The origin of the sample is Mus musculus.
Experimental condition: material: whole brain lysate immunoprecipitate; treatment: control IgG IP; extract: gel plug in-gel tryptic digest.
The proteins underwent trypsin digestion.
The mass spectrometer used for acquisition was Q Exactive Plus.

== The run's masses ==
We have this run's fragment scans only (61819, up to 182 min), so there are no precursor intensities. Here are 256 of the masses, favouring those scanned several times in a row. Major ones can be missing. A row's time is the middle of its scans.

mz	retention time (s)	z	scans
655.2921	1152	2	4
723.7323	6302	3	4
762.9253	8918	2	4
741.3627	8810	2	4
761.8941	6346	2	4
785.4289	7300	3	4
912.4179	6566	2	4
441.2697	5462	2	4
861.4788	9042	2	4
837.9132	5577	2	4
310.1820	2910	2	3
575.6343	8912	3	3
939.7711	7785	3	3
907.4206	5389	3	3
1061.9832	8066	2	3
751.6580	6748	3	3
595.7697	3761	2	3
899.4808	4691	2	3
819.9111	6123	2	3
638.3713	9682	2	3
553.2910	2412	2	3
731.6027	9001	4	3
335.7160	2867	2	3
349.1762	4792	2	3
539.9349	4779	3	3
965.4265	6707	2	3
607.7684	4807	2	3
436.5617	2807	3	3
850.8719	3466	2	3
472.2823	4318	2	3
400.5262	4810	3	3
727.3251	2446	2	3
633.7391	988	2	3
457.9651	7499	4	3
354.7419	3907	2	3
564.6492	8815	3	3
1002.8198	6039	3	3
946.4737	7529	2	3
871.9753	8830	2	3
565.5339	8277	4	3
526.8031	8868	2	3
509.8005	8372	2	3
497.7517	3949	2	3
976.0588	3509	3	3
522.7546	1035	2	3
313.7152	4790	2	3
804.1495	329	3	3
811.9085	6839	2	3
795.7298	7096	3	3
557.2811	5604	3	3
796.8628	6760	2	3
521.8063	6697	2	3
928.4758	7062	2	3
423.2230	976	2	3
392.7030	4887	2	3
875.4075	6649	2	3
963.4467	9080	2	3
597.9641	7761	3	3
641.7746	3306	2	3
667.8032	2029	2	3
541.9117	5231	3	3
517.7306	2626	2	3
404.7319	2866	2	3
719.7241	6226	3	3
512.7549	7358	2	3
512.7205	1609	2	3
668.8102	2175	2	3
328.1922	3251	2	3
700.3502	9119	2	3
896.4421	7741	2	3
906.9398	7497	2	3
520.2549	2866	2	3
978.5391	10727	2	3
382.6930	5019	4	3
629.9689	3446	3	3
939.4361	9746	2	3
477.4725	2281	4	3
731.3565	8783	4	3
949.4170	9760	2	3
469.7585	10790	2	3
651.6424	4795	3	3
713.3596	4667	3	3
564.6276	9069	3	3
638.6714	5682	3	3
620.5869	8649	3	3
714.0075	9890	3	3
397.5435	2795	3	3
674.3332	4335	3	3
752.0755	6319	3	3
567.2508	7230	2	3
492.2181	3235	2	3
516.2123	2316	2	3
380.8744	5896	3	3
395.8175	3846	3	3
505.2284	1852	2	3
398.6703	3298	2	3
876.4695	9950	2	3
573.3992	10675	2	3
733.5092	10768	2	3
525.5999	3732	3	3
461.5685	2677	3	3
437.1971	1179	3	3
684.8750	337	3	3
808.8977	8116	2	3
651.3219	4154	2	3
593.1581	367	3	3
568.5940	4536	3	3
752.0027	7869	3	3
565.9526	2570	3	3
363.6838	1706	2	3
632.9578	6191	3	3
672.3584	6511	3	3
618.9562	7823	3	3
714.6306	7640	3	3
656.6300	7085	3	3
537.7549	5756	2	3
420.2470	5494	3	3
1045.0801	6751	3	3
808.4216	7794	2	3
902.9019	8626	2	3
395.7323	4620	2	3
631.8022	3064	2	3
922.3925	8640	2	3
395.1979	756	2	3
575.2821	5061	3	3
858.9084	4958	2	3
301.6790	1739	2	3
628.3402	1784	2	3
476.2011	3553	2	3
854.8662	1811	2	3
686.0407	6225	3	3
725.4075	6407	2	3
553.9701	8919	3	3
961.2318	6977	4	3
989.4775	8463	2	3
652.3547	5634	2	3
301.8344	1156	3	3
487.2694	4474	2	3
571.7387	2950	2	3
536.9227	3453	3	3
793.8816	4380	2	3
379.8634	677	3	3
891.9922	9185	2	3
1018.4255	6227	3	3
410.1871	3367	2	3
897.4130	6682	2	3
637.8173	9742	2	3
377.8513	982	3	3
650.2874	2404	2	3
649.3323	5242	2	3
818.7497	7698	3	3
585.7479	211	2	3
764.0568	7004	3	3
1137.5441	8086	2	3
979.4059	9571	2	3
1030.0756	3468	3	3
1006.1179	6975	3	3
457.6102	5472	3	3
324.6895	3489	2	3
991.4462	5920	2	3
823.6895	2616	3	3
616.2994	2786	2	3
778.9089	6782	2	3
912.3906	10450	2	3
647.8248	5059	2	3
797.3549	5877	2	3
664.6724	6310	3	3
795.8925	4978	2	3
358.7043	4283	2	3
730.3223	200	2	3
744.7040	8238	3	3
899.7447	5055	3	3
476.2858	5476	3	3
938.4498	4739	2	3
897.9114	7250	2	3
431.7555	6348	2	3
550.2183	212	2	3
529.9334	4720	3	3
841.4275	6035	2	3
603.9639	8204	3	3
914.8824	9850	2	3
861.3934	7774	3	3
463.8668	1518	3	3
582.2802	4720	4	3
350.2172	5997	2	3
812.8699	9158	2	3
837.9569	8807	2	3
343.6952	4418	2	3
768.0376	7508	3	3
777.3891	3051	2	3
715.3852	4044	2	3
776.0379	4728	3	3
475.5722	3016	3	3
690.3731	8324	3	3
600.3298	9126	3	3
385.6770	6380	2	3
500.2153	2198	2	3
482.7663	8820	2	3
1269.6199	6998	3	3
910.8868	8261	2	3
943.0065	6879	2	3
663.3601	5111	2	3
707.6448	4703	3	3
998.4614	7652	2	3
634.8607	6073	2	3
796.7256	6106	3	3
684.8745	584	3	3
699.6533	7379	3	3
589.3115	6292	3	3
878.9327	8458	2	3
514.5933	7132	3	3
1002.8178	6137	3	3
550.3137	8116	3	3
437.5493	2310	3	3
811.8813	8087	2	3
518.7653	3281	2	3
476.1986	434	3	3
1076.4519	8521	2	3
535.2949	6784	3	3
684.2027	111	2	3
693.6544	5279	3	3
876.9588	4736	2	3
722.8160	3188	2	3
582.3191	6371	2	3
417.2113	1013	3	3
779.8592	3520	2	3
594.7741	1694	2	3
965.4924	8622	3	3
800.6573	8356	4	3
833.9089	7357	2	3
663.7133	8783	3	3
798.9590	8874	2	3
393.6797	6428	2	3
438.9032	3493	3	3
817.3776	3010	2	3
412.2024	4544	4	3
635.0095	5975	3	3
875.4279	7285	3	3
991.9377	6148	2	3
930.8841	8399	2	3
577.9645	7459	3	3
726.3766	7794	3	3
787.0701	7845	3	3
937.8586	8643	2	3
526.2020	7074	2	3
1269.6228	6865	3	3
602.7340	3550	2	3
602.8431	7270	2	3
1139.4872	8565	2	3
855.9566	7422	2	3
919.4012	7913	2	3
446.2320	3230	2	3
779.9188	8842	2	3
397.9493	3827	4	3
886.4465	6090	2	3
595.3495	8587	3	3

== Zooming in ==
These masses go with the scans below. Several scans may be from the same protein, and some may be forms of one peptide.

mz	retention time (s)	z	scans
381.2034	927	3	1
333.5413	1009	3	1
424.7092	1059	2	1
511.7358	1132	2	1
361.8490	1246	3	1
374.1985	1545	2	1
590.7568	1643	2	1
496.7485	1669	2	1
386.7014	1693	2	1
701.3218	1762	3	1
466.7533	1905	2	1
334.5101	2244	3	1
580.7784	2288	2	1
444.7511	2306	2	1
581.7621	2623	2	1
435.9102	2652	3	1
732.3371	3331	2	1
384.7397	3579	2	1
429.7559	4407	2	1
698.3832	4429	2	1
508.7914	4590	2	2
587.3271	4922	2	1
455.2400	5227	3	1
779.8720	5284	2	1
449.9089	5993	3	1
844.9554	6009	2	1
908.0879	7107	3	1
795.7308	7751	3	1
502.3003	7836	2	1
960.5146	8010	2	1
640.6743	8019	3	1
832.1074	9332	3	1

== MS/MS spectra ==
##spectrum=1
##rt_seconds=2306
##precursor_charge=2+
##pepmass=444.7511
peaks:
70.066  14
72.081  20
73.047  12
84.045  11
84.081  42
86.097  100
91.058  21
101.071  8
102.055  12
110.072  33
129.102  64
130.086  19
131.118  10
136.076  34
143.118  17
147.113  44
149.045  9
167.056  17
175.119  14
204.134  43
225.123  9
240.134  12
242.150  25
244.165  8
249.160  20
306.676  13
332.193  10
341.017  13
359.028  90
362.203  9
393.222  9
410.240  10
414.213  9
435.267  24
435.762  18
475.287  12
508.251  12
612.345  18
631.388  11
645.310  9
Call: IYHLQSK
Certainty: fair
Could also be: -
From: Phosphatidylinositol transfer protein alpha isoform (Pitpna, P53810), if the peptide is right
Fragment annotation:
* 84.045 = imm Q-NH3
* 84.081 = imm K-NH3
* 86.097 = imm L/I
* 101.071 = imm Q
* 110.072 = imm H
* 129.102 = y1-H2O
* 130.086 = y1-NH3
* 136.076 = imm Y
* 147.113 = y1
* 249.160 = a2
* 306.676 = y5(2+)
* 362.203 = y3
* 414.213 = b3
* 475.287 = y4
* 612.345 = y5

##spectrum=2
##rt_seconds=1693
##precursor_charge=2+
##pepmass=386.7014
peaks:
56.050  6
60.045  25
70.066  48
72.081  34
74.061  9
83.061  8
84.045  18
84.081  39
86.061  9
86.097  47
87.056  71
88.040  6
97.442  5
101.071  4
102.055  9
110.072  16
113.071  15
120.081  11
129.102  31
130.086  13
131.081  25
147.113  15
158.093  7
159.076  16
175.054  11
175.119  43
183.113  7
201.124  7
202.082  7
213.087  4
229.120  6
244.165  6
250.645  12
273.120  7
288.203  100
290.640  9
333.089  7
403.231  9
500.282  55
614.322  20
Call: ASNPDLR
Certainty: firm
Could also be: -
From: Misshapen-like kinase 1 (Mink1, Q9JM52) (or a close relative)
Fragment annotation:
* 60.045 = imm S
* 70.066 = imm P
* 86.097 = imm L/I
* 87.056 = imm N
* 88.040 = imm D
* 131.081 = a2
* 158.093 = y1-NH3
* 159.076 = b2
* 175.119 = y1
* 201.124 = internal DL-CO
* 202.082 = internal SN
* 213.087 = internal PD
* 229.120 = internal DL
* 250.645 = y4(2+)
* 273.120 = b3
* 288.203 = y2
* 403.231 = y3
* 500.282 = y4
* 614.322 = y5

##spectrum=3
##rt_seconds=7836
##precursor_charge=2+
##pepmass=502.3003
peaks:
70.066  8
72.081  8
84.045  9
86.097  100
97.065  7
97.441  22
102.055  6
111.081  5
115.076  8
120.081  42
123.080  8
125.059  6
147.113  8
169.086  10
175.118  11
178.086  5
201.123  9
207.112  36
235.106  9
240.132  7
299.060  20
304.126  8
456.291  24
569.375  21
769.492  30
Call: SFSLLAPIR
Certainty: firm
Could also be: -
From: Phosphatidylinositol polyphosphate 5-phosphatase type IV (Inpp5e, Q9JII1)
Fragment annotation:
* 70.066 = imm P
* 86.097 = imm L/I
* 120.081 = imm F
* 175.118 = y1
* 201.123 = internal SL
* 207.112 = a2
* 235.106 = b2
* 304.126 = b3-H2O
* 456.291 = y4
* 569.375 = y5
* 769.492 = y7

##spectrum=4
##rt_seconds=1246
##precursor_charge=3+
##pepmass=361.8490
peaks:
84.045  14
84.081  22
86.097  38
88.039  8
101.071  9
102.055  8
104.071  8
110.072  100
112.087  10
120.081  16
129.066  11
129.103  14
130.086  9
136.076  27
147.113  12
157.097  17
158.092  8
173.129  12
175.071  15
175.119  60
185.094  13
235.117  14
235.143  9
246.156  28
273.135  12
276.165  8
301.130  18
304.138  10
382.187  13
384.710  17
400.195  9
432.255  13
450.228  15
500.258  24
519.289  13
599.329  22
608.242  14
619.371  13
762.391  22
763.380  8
Call: SPHYVHSTR
Certainty: firm
Could also be: -
From: FERM domain-containing protein 4A (Frmd4a, Q8BIE6)
Fragment annotation:
* 110.072 = imm H
* 112.087 = imm R-NH3
* 136.076 = imm Y
* 157.097 = a2
* 158.092 = y1-NH3
* 175.119 = y1
* 185.094 = b2
* 235.117 = internal PH
* 273.135 = internal HY-CO
* 276.165 = y2
* 301.130 = internal HY
* 304.138 = b3-H2O
* 450.228 = y7(2+)
* 500.258 = y4
* 599.329 = y5
* 762.391 = y6

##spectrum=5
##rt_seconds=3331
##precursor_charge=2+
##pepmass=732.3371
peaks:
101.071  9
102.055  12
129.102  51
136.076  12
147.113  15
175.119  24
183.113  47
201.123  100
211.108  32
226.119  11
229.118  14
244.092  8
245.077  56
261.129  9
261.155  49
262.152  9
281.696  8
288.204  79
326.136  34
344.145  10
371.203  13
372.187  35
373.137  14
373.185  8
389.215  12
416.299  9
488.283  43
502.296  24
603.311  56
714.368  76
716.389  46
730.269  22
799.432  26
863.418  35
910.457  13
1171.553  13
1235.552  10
Call: no reliable match

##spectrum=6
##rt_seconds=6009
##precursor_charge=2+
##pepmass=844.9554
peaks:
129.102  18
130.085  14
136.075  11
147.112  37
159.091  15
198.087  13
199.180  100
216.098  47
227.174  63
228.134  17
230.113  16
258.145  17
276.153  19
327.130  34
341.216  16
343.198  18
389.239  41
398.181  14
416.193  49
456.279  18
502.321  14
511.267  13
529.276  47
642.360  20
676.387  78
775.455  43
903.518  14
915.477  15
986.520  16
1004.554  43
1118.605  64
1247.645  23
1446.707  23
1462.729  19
Call: ILNTENTQVSSIIEK
Certainty: firm
Could also be: -
From: Glutamate receptor ionotropic, kainate 2 (Grik2, P39087)
Fragment annotation:
* 129.102 = y1-H2O
* 130.085 = y1-NH3
* 147.112 = y1
* 198.087 = internal NT-H2O
* 199.180 = a2
* 216.098 = internal NT
* 227.174 = b2
* 228.134 = internal LN
* 230.113 = internal TQ
* 258.145 = y2-H2O
* 276.153 = y2
* 341.216 = b3
* 389.239 = y3
* 502.321 = y4
* 676.387 = y6
* 775.455 = y7
* 903.518 = y8
* 1004.554 = y9
* 1118.605 = y10
* 1247.645 = y11
* 1462.729 = y13

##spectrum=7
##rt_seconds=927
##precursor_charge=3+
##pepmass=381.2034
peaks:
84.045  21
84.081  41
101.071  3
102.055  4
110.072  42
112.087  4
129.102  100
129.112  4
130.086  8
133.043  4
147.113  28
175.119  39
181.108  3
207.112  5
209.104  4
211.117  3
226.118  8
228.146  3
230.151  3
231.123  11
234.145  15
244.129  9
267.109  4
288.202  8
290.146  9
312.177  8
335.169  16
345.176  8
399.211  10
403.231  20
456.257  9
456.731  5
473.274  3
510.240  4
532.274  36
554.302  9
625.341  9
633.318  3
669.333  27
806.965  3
Call: TKDKHEIDR
Certainty: firm
Could also be: -
From: Beta-adrenergic receptor kinase 1 (Grk2, Q99MK8) (or a close relative)
Fragment annotation:
* 84.045 = imm E-H2O
* 84.081 = imm K-NH3
* 102.055 = imm E
* 110.072 = imm H
* 112.087 = imm R-NH3
* 129.112 = imm R
* 175.119 = y1
* 230.151 = b2
* 290.146 = y2
* 335.169 = y5(2+)
* 345.176 = b3
* 403.231 = y3
* 456.731 = y7(2+)
* 473.274 = b4
* 532.274 = y4
* 669.333 = y5

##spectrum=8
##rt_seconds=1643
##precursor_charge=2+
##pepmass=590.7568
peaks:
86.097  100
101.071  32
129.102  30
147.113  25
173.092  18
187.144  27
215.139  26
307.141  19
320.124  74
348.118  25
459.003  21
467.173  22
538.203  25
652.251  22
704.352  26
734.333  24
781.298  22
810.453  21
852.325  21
Call: LTNAENAC(+57.02)C(+57.02)K
Certainty: firm
Could also be: -
From: Rap1 GTPase-activating protein 2 (Rap1gap2, Q5SVL6)
Fragment annotation:
* 86.097 = imm L/I
* 129.102 = y1-H2O
* 147.113 = y1
* 187.144 = a2
* 215.139 = b2
* 307.141 = y2
* 467.173 = y3
* 538.203 = y4
* 652.251 = y5
* 781.298 = y6
* 852.325 = y7

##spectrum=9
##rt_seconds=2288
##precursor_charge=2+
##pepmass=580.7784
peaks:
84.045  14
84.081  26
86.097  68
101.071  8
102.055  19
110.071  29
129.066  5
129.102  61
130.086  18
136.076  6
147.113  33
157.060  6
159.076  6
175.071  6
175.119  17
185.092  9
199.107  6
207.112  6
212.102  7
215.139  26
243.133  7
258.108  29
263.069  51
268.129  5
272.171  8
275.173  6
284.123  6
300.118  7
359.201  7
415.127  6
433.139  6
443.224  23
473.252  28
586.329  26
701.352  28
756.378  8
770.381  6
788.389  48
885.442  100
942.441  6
Call: SSTPSDINSPR
Certainty: firm
Could also be: -
From: Kazrin (Kazn, Q69ZS8)
Fragment annotation:
* 86.097 = imm L/I
* 157.060 = b2-H2O
* 175.071 = b2
* 175.119 = y1
* 185.092 = internal PS
* 199.107 = internal TP
* 258.108 = b3-H2O
* 272.171 = y2
* 300.118 = internal PSD
* 359.201 = y3
* 443.224 = y8(2+)
* 586.329 = y5
* 701.352 = y6
* 770.381 = y7-H2O
* 788.389 = y7
* 885.442 = y8

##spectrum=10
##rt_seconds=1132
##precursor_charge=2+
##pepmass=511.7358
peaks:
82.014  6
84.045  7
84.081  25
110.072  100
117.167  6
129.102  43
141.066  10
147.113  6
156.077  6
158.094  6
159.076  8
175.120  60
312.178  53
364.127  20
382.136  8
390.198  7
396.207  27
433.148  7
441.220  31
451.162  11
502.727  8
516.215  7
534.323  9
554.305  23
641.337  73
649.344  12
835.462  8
Call: EDHSLEHR
Certainty: firm
Could also be: -
From: Gamma-aminobutyric acid receptor-associated protein-like 2 (Gabarapl2, P60521)
Fragment annotation:
* 84.045 = imm E-H2O
* 110.072 = imm H
* 158.094 = y1-NH3
* 175.120 = y1
* 312.178 = y2
* 364.127 = b3-H2O
* 382.136 = b3
* 441.220 = y3
* 451.162 = b4-H2O
* 502.727 = p-H2O(2+)
* 554.305 = y4
* 641.337 = y5

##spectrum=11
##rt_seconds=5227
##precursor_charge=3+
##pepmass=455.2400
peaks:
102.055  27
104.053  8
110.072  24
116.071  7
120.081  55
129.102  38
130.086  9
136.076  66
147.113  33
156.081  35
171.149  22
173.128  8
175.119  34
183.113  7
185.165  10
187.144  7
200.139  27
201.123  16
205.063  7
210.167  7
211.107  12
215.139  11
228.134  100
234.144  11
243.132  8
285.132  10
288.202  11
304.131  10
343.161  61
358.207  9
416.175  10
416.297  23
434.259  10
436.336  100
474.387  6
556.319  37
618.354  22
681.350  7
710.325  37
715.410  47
Call: M(+15.99)GVMTLPSDLRK
Certainty: good
Could also be: MGVM(+15.99)TLPSDLRK [speculative]
Localization is not certain.
From: Liprin-alpha-2 (Ppfia2, Q8BSS9)
Fragment annotation (best match):
* 104.053 = imm M
* 129.102 = y1-H2O
* 130.086 = y1-NH3
* 147.113 = y1
* 200.139 = y3-NH3(2+)
* 205.063 = b2
* 304.131 = b3
* 358.207 = y6(2+)
* 416.297 = y3
* 618.354 = y5
* 715.410 = y6

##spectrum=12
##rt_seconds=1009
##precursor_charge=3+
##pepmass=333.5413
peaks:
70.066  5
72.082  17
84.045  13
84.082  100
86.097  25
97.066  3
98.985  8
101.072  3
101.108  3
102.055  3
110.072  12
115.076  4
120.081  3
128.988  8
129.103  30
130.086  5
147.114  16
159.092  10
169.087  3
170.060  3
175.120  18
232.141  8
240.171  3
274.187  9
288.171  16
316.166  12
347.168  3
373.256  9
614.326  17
Call: KKKPGLDGR
Certainty: firm
Could also be: -
From: Tubulin polyglutamylase complex subunit 1 (Tpgs1, Q99MS8)
Fragment annotation:
* 70.066 = imm P
* 84.082 = imm K-NH3
* 86.097 = imm L/I
* 101.108 = a1
* 129.103 = b2(2+)
* 175.120 = y1
* 232.141 = y2
* 240.171 = b2-NH3
* 347.168 = y3
* 614.326 = y6

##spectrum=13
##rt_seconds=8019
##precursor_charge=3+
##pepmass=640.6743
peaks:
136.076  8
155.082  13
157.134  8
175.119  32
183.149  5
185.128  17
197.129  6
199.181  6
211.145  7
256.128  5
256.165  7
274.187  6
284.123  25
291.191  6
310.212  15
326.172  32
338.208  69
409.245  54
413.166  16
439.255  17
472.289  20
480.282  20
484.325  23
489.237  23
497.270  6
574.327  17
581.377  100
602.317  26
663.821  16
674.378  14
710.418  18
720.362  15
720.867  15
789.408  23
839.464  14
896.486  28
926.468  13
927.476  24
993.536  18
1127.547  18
Call: LPVEYPLDPGEEPPIVR
Certainty: firm
Could also be: -
From: FERM domain-containing protein 4A (Frmd4a, Q8BIE6)
Fragment annotation:
* 136.076 = imm Y
* 155.082 = internal PG
* 175.119 = y1
* 183.149 = a2
* 197.129 = internal PV
* 211.145 = b2
* 274.187 = y2
* 284.123 = internal PGE
* 291.191 = y5(2+)
* 310.212 = b3
* 326.172 = internal PVE
* 413.166 = internal PGEE
* 439.255 = b4
* 484.325 = y4
* 489.237 = internal PVEY
* 497.270 = y9(2+)
* 574.327 = a5
* 581.377 = y5
* 602.317 = b5
* 710.418 = y6
* 839.464 = y7
* 896.486 = y8
* 927.476 = b8
* 993.536 = y9

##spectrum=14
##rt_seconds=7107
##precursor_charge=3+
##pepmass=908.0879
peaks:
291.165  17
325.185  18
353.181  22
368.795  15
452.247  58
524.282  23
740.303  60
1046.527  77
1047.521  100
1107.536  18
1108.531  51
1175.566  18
Call: no peptide assigned

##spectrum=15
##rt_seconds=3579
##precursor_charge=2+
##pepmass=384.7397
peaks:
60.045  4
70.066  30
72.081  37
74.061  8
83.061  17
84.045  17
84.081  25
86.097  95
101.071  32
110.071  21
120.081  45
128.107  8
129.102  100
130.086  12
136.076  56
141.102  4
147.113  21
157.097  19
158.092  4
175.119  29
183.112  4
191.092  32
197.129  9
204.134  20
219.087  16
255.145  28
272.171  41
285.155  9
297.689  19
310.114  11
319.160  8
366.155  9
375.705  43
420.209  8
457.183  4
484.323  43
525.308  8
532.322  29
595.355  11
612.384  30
Call: GVQVLPR
Certainty: tentative
Could also be: -
From: Gephyrin (Gphn, Q8BUV3), if the peptide is right
Fragment annotation:
* 70.066 = imm P
* 72.081 = imm V
* 84.045 = imm Q-NH3
* 86.097 = imm L/I
* 101.071 = imm Q
* 129.102 = a2
* 157.097 = b2
* 158.092 = y1-NH3
* 175.119 = y1
* 255.145 = y2-NH3
* 272.171 = y2
* 285.155 = b3
* 484.323 = y4
* 595.355 = y5-NH3
* 612.384 = y5

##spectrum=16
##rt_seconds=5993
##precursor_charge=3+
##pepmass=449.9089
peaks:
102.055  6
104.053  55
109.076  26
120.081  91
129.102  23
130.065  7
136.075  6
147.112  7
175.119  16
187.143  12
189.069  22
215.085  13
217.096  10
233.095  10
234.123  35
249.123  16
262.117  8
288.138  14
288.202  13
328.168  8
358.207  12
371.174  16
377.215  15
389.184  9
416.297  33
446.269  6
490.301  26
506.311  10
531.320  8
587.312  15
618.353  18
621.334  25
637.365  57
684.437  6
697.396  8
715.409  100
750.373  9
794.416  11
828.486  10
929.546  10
Against scan 11, this peptide measures about 15.99 Da lighter. Shared peaks include that scan's y1, y3, y5, y6 and y6(2+). Shifted by that mass: that scan's b2 to 189.069, b3 to 288.138.
Call: MGVMTLPSDLRK
Certainty: firm
Could also be: -
From: Liprin-alpha-2 (Ppfia2, Q8BSS9)
Fragment annotation:
* 104.053 = imm M
* 129.102 = y1-H2O
* 147.112 = y1
* 189.069 = b2
* 288.138 = b3
* 358.207 = y6(2+)
* 389.184 = internal GVMT
* 416.297 = y3
* 531.320 = y4
* 618.353 = y5
* 697.396 = y6-H2O
* 715.409 = y6
* 828.486 = y7
* 929.546 = y8

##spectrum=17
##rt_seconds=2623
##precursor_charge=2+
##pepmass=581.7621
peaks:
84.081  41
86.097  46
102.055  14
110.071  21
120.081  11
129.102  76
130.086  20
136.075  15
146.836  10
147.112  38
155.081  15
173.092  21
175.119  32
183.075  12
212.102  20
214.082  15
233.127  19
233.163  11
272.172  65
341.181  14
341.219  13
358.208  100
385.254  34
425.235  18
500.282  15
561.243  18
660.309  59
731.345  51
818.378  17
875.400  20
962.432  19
Call: EASGSAC(+57.02)DLPR
Certainty: firm
Could also be: -
From: 2-aminoethanethiol dioxygenase (Ado, Q6PDY2)
Fragment annotation:
* 86.097 = imm L/I
* 102.055 = a1
* 173.092 = a2
* 175.119 = y1
* 183.075 = b2-H2O
* 272.172 = y2
* 385.254 = y3
* 500.282 = y4
* 660.309 = y5
* 731.345 = y6
* 818.378 = y7
* 875.400 = y8
* 962.432 = y9

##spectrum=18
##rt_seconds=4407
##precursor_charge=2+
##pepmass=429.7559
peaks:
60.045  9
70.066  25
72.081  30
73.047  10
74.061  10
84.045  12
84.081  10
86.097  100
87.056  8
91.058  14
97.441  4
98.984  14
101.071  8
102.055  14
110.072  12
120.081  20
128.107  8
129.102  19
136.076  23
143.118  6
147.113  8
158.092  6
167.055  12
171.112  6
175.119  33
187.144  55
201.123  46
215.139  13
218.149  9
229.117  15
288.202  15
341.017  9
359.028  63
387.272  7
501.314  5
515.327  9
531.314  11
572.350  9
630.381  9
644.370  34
Call: TLEQVLR
Certainty: firm
Could also be: -
From: A-kinase anchor protein 10, mitochondrial (Akap10, O88845)
Fragment annotation:
* 72.081 = imm V
* 74.061 = a1
* 84.045 = imm E-H2O
* 86.097 = imm L/I
* 101.071 = imm Q
* 102.055 = imm E
* 158.092 = y1-NH3
* 175.119 = y1
* 187.144 = a2
* 215.139 = b2
* 288.202 = y2
* 387.272 = y3
* 515.327 = y4
* 644.370 = y5

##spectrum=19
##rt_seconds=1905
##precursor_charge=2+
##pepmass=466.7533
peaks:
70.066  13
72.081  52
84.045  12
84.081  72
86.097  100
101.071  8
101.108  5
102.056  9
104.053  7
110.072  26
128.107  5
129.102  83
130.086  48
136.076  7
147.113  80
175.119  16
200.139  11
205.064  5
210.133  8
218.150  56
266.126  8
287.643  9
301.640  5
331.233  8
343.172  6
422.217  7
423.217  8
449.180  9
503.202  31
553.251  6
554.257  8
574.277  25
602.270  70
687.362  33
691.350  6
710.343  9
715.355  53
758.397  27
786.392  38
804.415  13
Call: RGEC(+57.02)VLAK
Certainty: firm
Could also be: -
From: Gephyrin (Gphn, Q8BUV3)
Fragment annotation:
* 72.081 = imm V
* 84.045 = imm E-H2O
* 84.081 = imm K-NH3
* 86.097 = imm L/I
* 101.108 = imm K
* 102.056 = imm E
* 129.102 = y1-H2O
* 130.086 = y1-NH3
* 147.113 = y1
* 200.139 = y2-H2O
* 218.150 = y2
* 301.640 = b5(2+)
* 331.233 = y3
* 343.172 = b3
* 503.202 = b4
* 574.277 = a5
* 602.270 = b5
* 687.362 = a6
* 715.355 = b6
* 758.397 = a7
* 786.392 = b7

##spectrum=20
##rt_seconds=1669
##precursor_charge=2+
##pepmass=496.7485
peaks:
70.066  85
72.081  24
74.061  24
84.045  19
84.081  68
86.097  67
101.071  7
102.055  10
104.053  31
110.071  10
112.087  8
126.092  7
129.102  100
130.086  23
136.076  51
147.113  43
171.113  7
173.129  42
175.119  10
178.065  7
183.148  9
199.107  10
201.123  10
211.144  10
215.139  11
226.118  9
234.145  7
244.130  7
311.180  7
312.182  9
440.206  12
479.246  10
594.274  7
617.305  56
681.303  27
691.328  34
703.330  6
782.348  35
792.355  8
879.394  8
Call: LPTSDGSTSK
Certainty: firm
Could also be: -
From: E3 ubiquitin-protein ligase MYCBP2 (Mycbp2, Q7TPH6)
Fragment annotation:
* 70.066 = imm P
* 74.061 = imm T
* 84.081 = imm K-NH3
* 86.097 = imm L/I
* 129.102 = y1-H2O
* 130.086 = y1-NH3
* 147.113 = y1
* 183.148 = a2
* 211.144 = b2
* 234.145 = y2
* 440.206 = y9(2+)
* 479.246 = y5
* 594.274 = y6
* 681.303 = y7
* 782.348 = y8
* 879.394 = y9

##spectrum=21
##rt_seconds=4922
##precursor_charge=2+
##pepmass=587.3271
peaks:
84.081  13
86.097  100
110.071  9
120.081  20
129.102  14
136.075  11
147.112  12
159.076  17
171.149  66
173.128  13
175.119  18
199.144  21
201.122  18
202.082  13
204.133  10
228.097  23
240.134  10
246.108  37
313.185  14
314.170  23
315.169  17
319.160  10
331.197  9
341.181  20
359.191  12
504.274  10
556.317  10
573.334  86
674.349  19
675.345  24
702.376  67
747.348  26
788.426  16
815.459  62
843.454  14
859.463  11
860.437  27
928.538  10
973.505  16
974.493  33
Call: TGSLIEPTISR
Certainty: firm
Could also be: -
From: Liprin-alpha-2 (Ppfia2, Q8BSS9)
Fragment annotation:
* 86.097 = imm L/I
* 159.076 = b2
* 173.128 = internal SL-CO
* 175.119 = y1
* 201.122 = internal SL
* 228.097 = b3-H2O
* 246.108 = b3
* 331.197 = a4
* 341.181 = b4-H2O
* 359.191 = b4
* 573.334 = y5
* 702.376 = y6
* 815.459 = y7
* 928.538 = y8

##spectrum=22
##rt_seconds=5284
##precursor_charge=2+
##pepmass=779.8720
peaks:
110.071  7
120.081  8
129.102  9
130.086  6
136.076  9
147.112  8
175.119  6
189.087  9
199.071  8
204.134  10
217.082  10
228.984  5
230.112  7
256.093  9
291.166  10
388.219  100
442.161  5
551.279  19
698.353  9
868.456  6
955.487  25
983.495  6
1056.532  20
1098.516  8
Call: DTGTQTSGLFYPSGK
Certainty: firm
Could also be: -
From: Double zinc ribbon and ankyrin repeat-containing protein 1 (Dzank1, Q8C008)
Fragment annotation:
* 120.081 = imm F
* 129.102 = y1-H2O
* 130.086 = y1-NH3
* 136.076 = imm Y
* 147.112 = y1
* 189.087 = a2
* 199.071 = b2-H2O
* 204.134 = y2
* 217.082 = b2
* 230.112 = internal TQ
* 256.093 = b3-H2O
* 291.166 = y3
* 388.219 = y4
* 551.279 = y5
* 698.353 = y6
* 868.456 = y8
* 955.487 = y9
* 1056.532 = y10

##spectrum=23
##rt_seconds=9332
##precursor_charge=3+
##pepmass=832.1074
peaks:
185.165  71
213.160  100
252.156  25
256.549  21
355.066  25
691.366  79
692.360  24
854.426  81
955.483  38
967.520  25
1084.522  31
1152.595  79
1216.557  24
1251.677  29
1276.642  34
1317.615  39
Call: VILPVSVDEYQVGQLYSVAEASK
Certainty: good
Could also be: -
From: Phosphatidylinositol transfer protein alpha isoform (Pitpna, P53810)
Fragment annotation:
* 185.165 = a2
* 213.160 = b2
* 691.366 = y7
* 854.426 = y8
* 967.520 = y9
* 1152.595 = y11
* 1251.677 = y12

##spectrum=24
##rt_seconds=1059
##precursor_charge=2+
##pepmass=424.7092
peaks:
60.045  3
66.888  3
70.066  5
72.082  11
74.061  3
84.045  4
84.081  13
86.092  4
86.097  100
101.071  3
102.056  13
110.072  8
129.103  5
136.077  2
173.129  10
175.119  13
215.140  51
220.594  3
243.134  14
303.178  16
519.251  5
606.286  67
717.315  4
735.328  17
Call: LESSEQR
Certainty: firm
Could also be: -
From: Phosphatase and actin regulator 1 (Phactr1, Q2M3X8)
Fragment annotation:
* 60.045 = imm S
* 84.045 = imm E-H2O
* 86.097 = imm L/I
* 101.071 = imm Q
* 102.056 = imm E
* 175.119 = y1
* 215.140 = a2
* 243.134 = b2
* 303.178 = y2
* 519.251 = y4
* 606.286 = y5
* 717.315 = y6-H2O
* 735.328 = y6

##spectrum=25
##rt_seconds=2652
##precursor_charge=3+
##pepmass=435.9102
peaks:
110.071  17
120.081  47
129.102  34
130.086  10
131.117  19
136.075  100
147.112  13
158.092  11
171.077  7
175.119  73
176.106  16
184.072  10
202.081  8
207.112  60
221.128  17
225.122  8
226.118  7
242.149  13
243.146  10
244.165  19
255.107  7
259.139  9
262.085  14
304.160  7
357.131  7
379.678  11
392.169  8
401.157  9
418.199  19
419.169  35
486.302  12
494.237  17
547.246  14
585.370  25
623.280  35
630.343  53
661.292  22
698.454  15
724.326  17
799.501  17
Call: AYGGSATIVNKPK
Certainty: firm
Could also be: -
From: Transmembrane and coiled-coil domain protein 3 (Tmcc3, Q8R310)
Fragment annotation:
* 129.102 = y1-H2O
* 130.086 = y1-NH3
* 136.075 = imm Y
* 147.112 = y1
* 184.072 = internal GGS-H2O
* 202.081 = internal GGS
* 207.112 = a2
* 244.165 = y2
* 486.302 = y4
* 585.370 = y5
* 698.454 = y6
* 799.501 = y7

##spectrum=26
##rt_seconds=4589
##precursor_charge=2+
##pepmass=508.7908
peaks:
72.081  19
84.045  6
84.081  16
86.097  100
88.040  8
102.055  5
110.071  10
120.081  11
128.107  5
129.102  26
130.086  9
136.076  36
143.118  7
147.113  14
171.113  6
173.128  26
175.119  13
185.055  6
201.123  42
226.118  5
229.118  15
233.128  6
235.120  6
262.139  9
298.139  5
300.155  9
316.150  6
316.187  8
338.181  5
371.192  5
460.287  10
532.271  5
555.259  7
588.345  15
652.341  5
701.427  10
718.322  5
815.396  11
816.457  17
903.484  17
Call: LSDLQATLR
Certainty: good
Could also be: ISDILNSVR [speculative]
The evidence is split between these peptides.
From: NCK-interacting protein with SH3 domain (Nckipsd, Q9ESJ4)
Fragment annotation (best match):
* 84.045 = imm Q-NH3
* 86.097 = imm L/I
* 88.040 = imm D
* 173.128 = a2
* 175.119 = y1
* 201.123 = b2
* 229.118 = internal DL
* 298.139 = b3-H2O
* 316.150 = b3
* 460.287 = y4
* 588.345 = y5
* 701.427 = y6
* 816.457 = y7
* 903.484 = y8

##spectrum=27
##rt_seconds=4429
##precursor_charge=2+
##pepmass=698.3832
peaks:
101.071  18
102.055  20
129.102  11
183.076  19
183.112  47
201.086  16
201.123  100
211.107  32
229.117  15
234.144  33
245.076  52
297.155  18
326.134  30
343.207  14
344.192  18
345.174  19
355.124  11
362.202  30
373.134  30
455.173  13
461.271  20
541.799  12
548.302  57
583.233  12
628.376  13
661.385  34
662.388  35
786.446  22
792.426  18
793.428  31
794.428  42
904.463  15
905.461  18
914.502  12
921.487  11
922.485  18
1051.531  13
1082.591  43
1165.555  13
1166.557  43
Call: not identified

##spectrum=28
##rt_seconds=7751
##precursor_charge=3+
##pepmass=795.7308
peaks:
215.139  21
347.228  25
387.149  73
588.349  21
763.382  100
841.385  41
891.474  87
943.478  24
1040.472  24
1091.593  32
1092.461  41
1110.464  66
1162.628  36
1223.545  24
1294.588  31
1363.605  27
Call: (+42.01)-ATDGLHENETLASLKSEAESLK
Certainty: good
Could also be: -
From: Guanine nucleotide-binding protein subunit beta-5 (Gnb5, P62881)
Fragment annotation:
* 215.139 = internal TL
* 347.228 = y3
* 387.149 = b4
* 763.382 = y7
* 891.474 = y8
* 943.478 = y17(2+)
* 1091.593 = y10
* 1092.461 = b10-H2O
* 1110.464 = b10
* 1162.628 = y11
* 1223.545 = b11
* 1294.588 = b12
* 1363.605 = b13-H2O

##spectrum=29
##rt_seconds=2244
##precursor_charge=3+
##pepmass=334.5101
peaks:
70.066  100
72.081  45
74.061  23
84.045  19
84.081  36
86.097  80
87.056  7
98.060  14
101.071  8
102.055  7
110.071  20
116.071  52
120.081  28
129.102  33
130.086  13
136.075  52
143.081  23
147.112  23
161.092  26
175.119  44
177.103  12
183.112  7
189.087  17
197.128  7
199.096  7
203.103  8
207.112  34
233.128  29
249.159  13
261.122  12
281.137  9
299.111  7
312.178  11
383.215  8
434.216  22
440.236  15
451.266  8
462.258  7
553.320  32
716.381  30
Call: STPYLQHR
Certainty: firm
Could also be: -
From: NCK-interacting protein with SH3 domain (Nckipsd, Q9ESJ4)
Fragment annotation:
* 70.066 = imm P
* 74.061 = imm T
* 84.045 = imm Q-NH3
* 86.097 = imm L/I
* 101.071 = imm Q
* 110.071 = imm H
* 136.075 = imm Y
* 161.092 = a2
* 175.119 = y1
* 189.087 = b2
* 233.128 = internal PY-CO
* 261.122 = internal PY
* 312.178 = y2
* 440.236 = y3
* 553.320 = y4
* 716.381 = y5

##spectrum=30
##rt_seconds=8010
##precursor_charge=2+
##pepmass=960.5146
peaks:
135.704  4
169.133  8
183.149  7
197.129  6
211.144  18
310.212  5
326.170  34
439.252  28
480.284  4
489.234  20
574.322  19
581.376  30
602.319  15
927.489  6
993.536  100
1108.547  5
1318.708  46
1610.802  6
The same neutral mass as scan 13, in a different charge state and at about the same time. Shared peaks include scan 13's b2, b3, b4, b5, b8, y5 and y9.
Call: LPVEYPLDPGEEPPIVR
Certainty: good
Could also be: -
From: FERM domain-containing protein 4A (Frmd4a, Q8BIE6)
Fragment annotation:
* 169.133 = internal PV-CO
* 183.149 = a2
* 197.129 = internal PV
* 211.144 = b2
* 310.212 = b3
* 326.170 = internal PVE
* 439.252 = b4
* 489.234 = internal PVEY
* 574.322 = a5
* 581.376 = y5
* 602.319 = b5
* 927.489 = b8
* 993.536 = y9
* 1108.547 = y10
* 1318.708 = y12
* 1610.802 = y14

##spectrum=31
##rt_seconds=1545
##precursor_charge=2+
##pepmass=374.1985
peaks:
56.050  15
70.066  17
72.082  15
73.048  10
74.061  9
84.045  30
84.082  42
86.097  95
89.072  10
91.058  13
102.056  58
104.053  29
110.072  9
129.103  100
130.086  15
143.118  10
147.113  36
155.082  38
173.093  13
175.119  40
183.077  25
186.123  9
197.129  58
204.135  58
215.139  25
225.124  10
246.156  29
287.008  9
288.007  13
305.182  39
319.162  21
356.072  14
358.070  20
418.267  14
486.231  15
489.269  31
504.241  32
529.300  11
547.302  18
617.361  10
Call: EAELTGK
Certainty: firm
Could also be: -
From: FERM domain-containing protein 4A (Frmd4a, Q8BIE6)
Fragment annotation:
* 74.061 = imm T
* 84.045 = imm E-H2O
* 84.082 = imm K-NH3
* 86.097 = imm L/I
* 102.056 = a1
* 129.103 = y1-H2O
* 130.086 = y1-NH3
* 147.113 = y1
* 173.093 = a2
* 183.077 = b2-H2O
* 186.123 = y2-H2O
* 204.135 = y2
* 305.182 = y3
* 418.267 = y4
* 529.300 = y5-H2O

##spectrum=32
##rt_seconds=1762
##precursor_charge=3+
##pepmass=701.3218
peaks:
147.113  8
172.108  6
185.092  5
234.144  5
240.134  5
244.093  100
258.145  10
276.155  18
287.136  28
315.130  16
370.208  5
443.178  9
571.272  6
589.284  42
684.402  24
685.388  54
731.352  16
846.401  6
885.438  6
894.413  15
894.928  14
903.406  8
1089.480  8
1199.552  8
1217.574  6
Call: AGDAPSEEKKGEGDAAPSEEK
Certainty: firm
Could also be: -
From: Neuromodulin (Gap43, P06837)
Fragment annotation:
* 147.113 = y1
* 185.092 = internal PS
* 240.134 = internal AAP
* 244.093 = b3
* 258.145 = y2-H2O
* 276.155 = y2
* 287.136 = a4
* 315.130 = b4
* 443.178 = internal PSEE
* 571.272 = y5-H2O
* 589.284 = y5
* 731.352 = y7
* 894.413 = y17(2+)
* 903.406 = y9
* 1089.480 = y11
* 1199.552 = b12
* 1217.574 = y12

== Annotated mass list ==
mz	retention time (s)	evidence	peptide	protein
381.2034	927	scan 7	TKDKHEIDR	Grk2 (or a close relative)
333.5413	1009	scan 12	KKKPGLDGR	Tpgs1
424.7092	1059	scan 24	LESSEQR	Phactr1
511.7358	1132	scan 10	EDHSLEHR	Gabarapl2
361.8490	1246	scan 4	SPHYVHSTR	Frmd4a
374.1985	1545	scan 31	EAELTGK	Frmd4a
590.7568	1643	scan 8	LTNAENAC(+57.02)C(+57.02)K	Rap1gap2
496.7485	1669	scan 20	LPTSDGSTSK	Mycbp2
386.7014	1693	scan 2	ASNPDLR	Mink1 (or a close relative)
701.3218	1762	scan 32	AGDAPSEEKKGEGDAAPSEEK	Gap43
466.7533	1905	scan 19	RGEC(+57.02)VLAK	Gphn
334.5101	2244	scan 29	STPYLQHR	Nckipsd
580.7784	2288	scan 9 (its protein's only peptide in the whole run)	SSTPSDINSPR	Kazn (rests on one peptide)
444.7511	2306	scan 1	IYHLQSK (uncertain)	Pitpna, if the peptide is right
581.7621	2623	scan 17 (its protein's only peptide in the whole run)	EASGSAC(+57.02)DLPR	Ado (rests on one peptide)
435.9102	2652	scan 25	AYGGSATIVNKPK	Tmcc3
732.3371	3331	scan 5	unknown	-
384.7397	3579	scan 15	GVQVLPR (only a guess)	Gphn, if the peptide is right
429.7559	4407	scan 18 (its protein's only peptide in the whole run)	TLEQVLR	Akap10 (rests on one peptide)
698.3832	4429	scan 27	unknown	-
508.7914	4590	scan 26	LSDLQATLR	Nckipsd
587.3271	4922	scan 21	TGSLIEPTISR	Ppfia2
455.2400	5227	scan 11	M(+15.99)GVMTLPSDLRK (site uncertain)	Ppfia2
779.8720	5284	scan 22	DTGTQTSGLFYPSGK	Dzank1
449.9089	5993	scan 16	MGVMTLPSDLRK	Ppfia2
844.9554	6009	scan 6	ILNTENTQVSSIIEK	Grik2
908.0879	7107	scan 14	unknown	-
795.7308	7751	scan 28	(+42.01)-ATDGLHENETLASLKSEAESLK	Gnb5
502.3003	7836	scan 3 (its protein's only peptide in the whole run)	SFSLLAPIR	Inpp5e (rests on one peptide)
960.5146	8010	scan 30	LPVEYPLDPGEEPPIVR	Frmd4a
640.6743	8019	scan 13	LPVEYPLDPGEEPPIVR	Frmd4a
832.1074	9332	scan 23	VILPVSVDEYQVGQLYSVAEASK	Pitpna

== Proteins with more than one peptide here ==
- Scans 4, 13, 30 and 31: 3 peptides of FERM domain-containing protein 4A (Frmd4a, Q8BIE6). These scans cover residues 401-424 and 666-674 of its 1020 residues.
- Scans 11, 16 and 21: 2 peptides of Liprin-alpha-2 (Ppfia2, Q8BSS9). These scans cover residues 536-546 and 739-750 of its 1257 residues.
- Scans 26 and 29: 2 peptides of NCK-interacting protein with SH3 domain (Nckipsd, Q9ESJ4). These scans cover residues 662-669 and 672-680 of its 714 residues.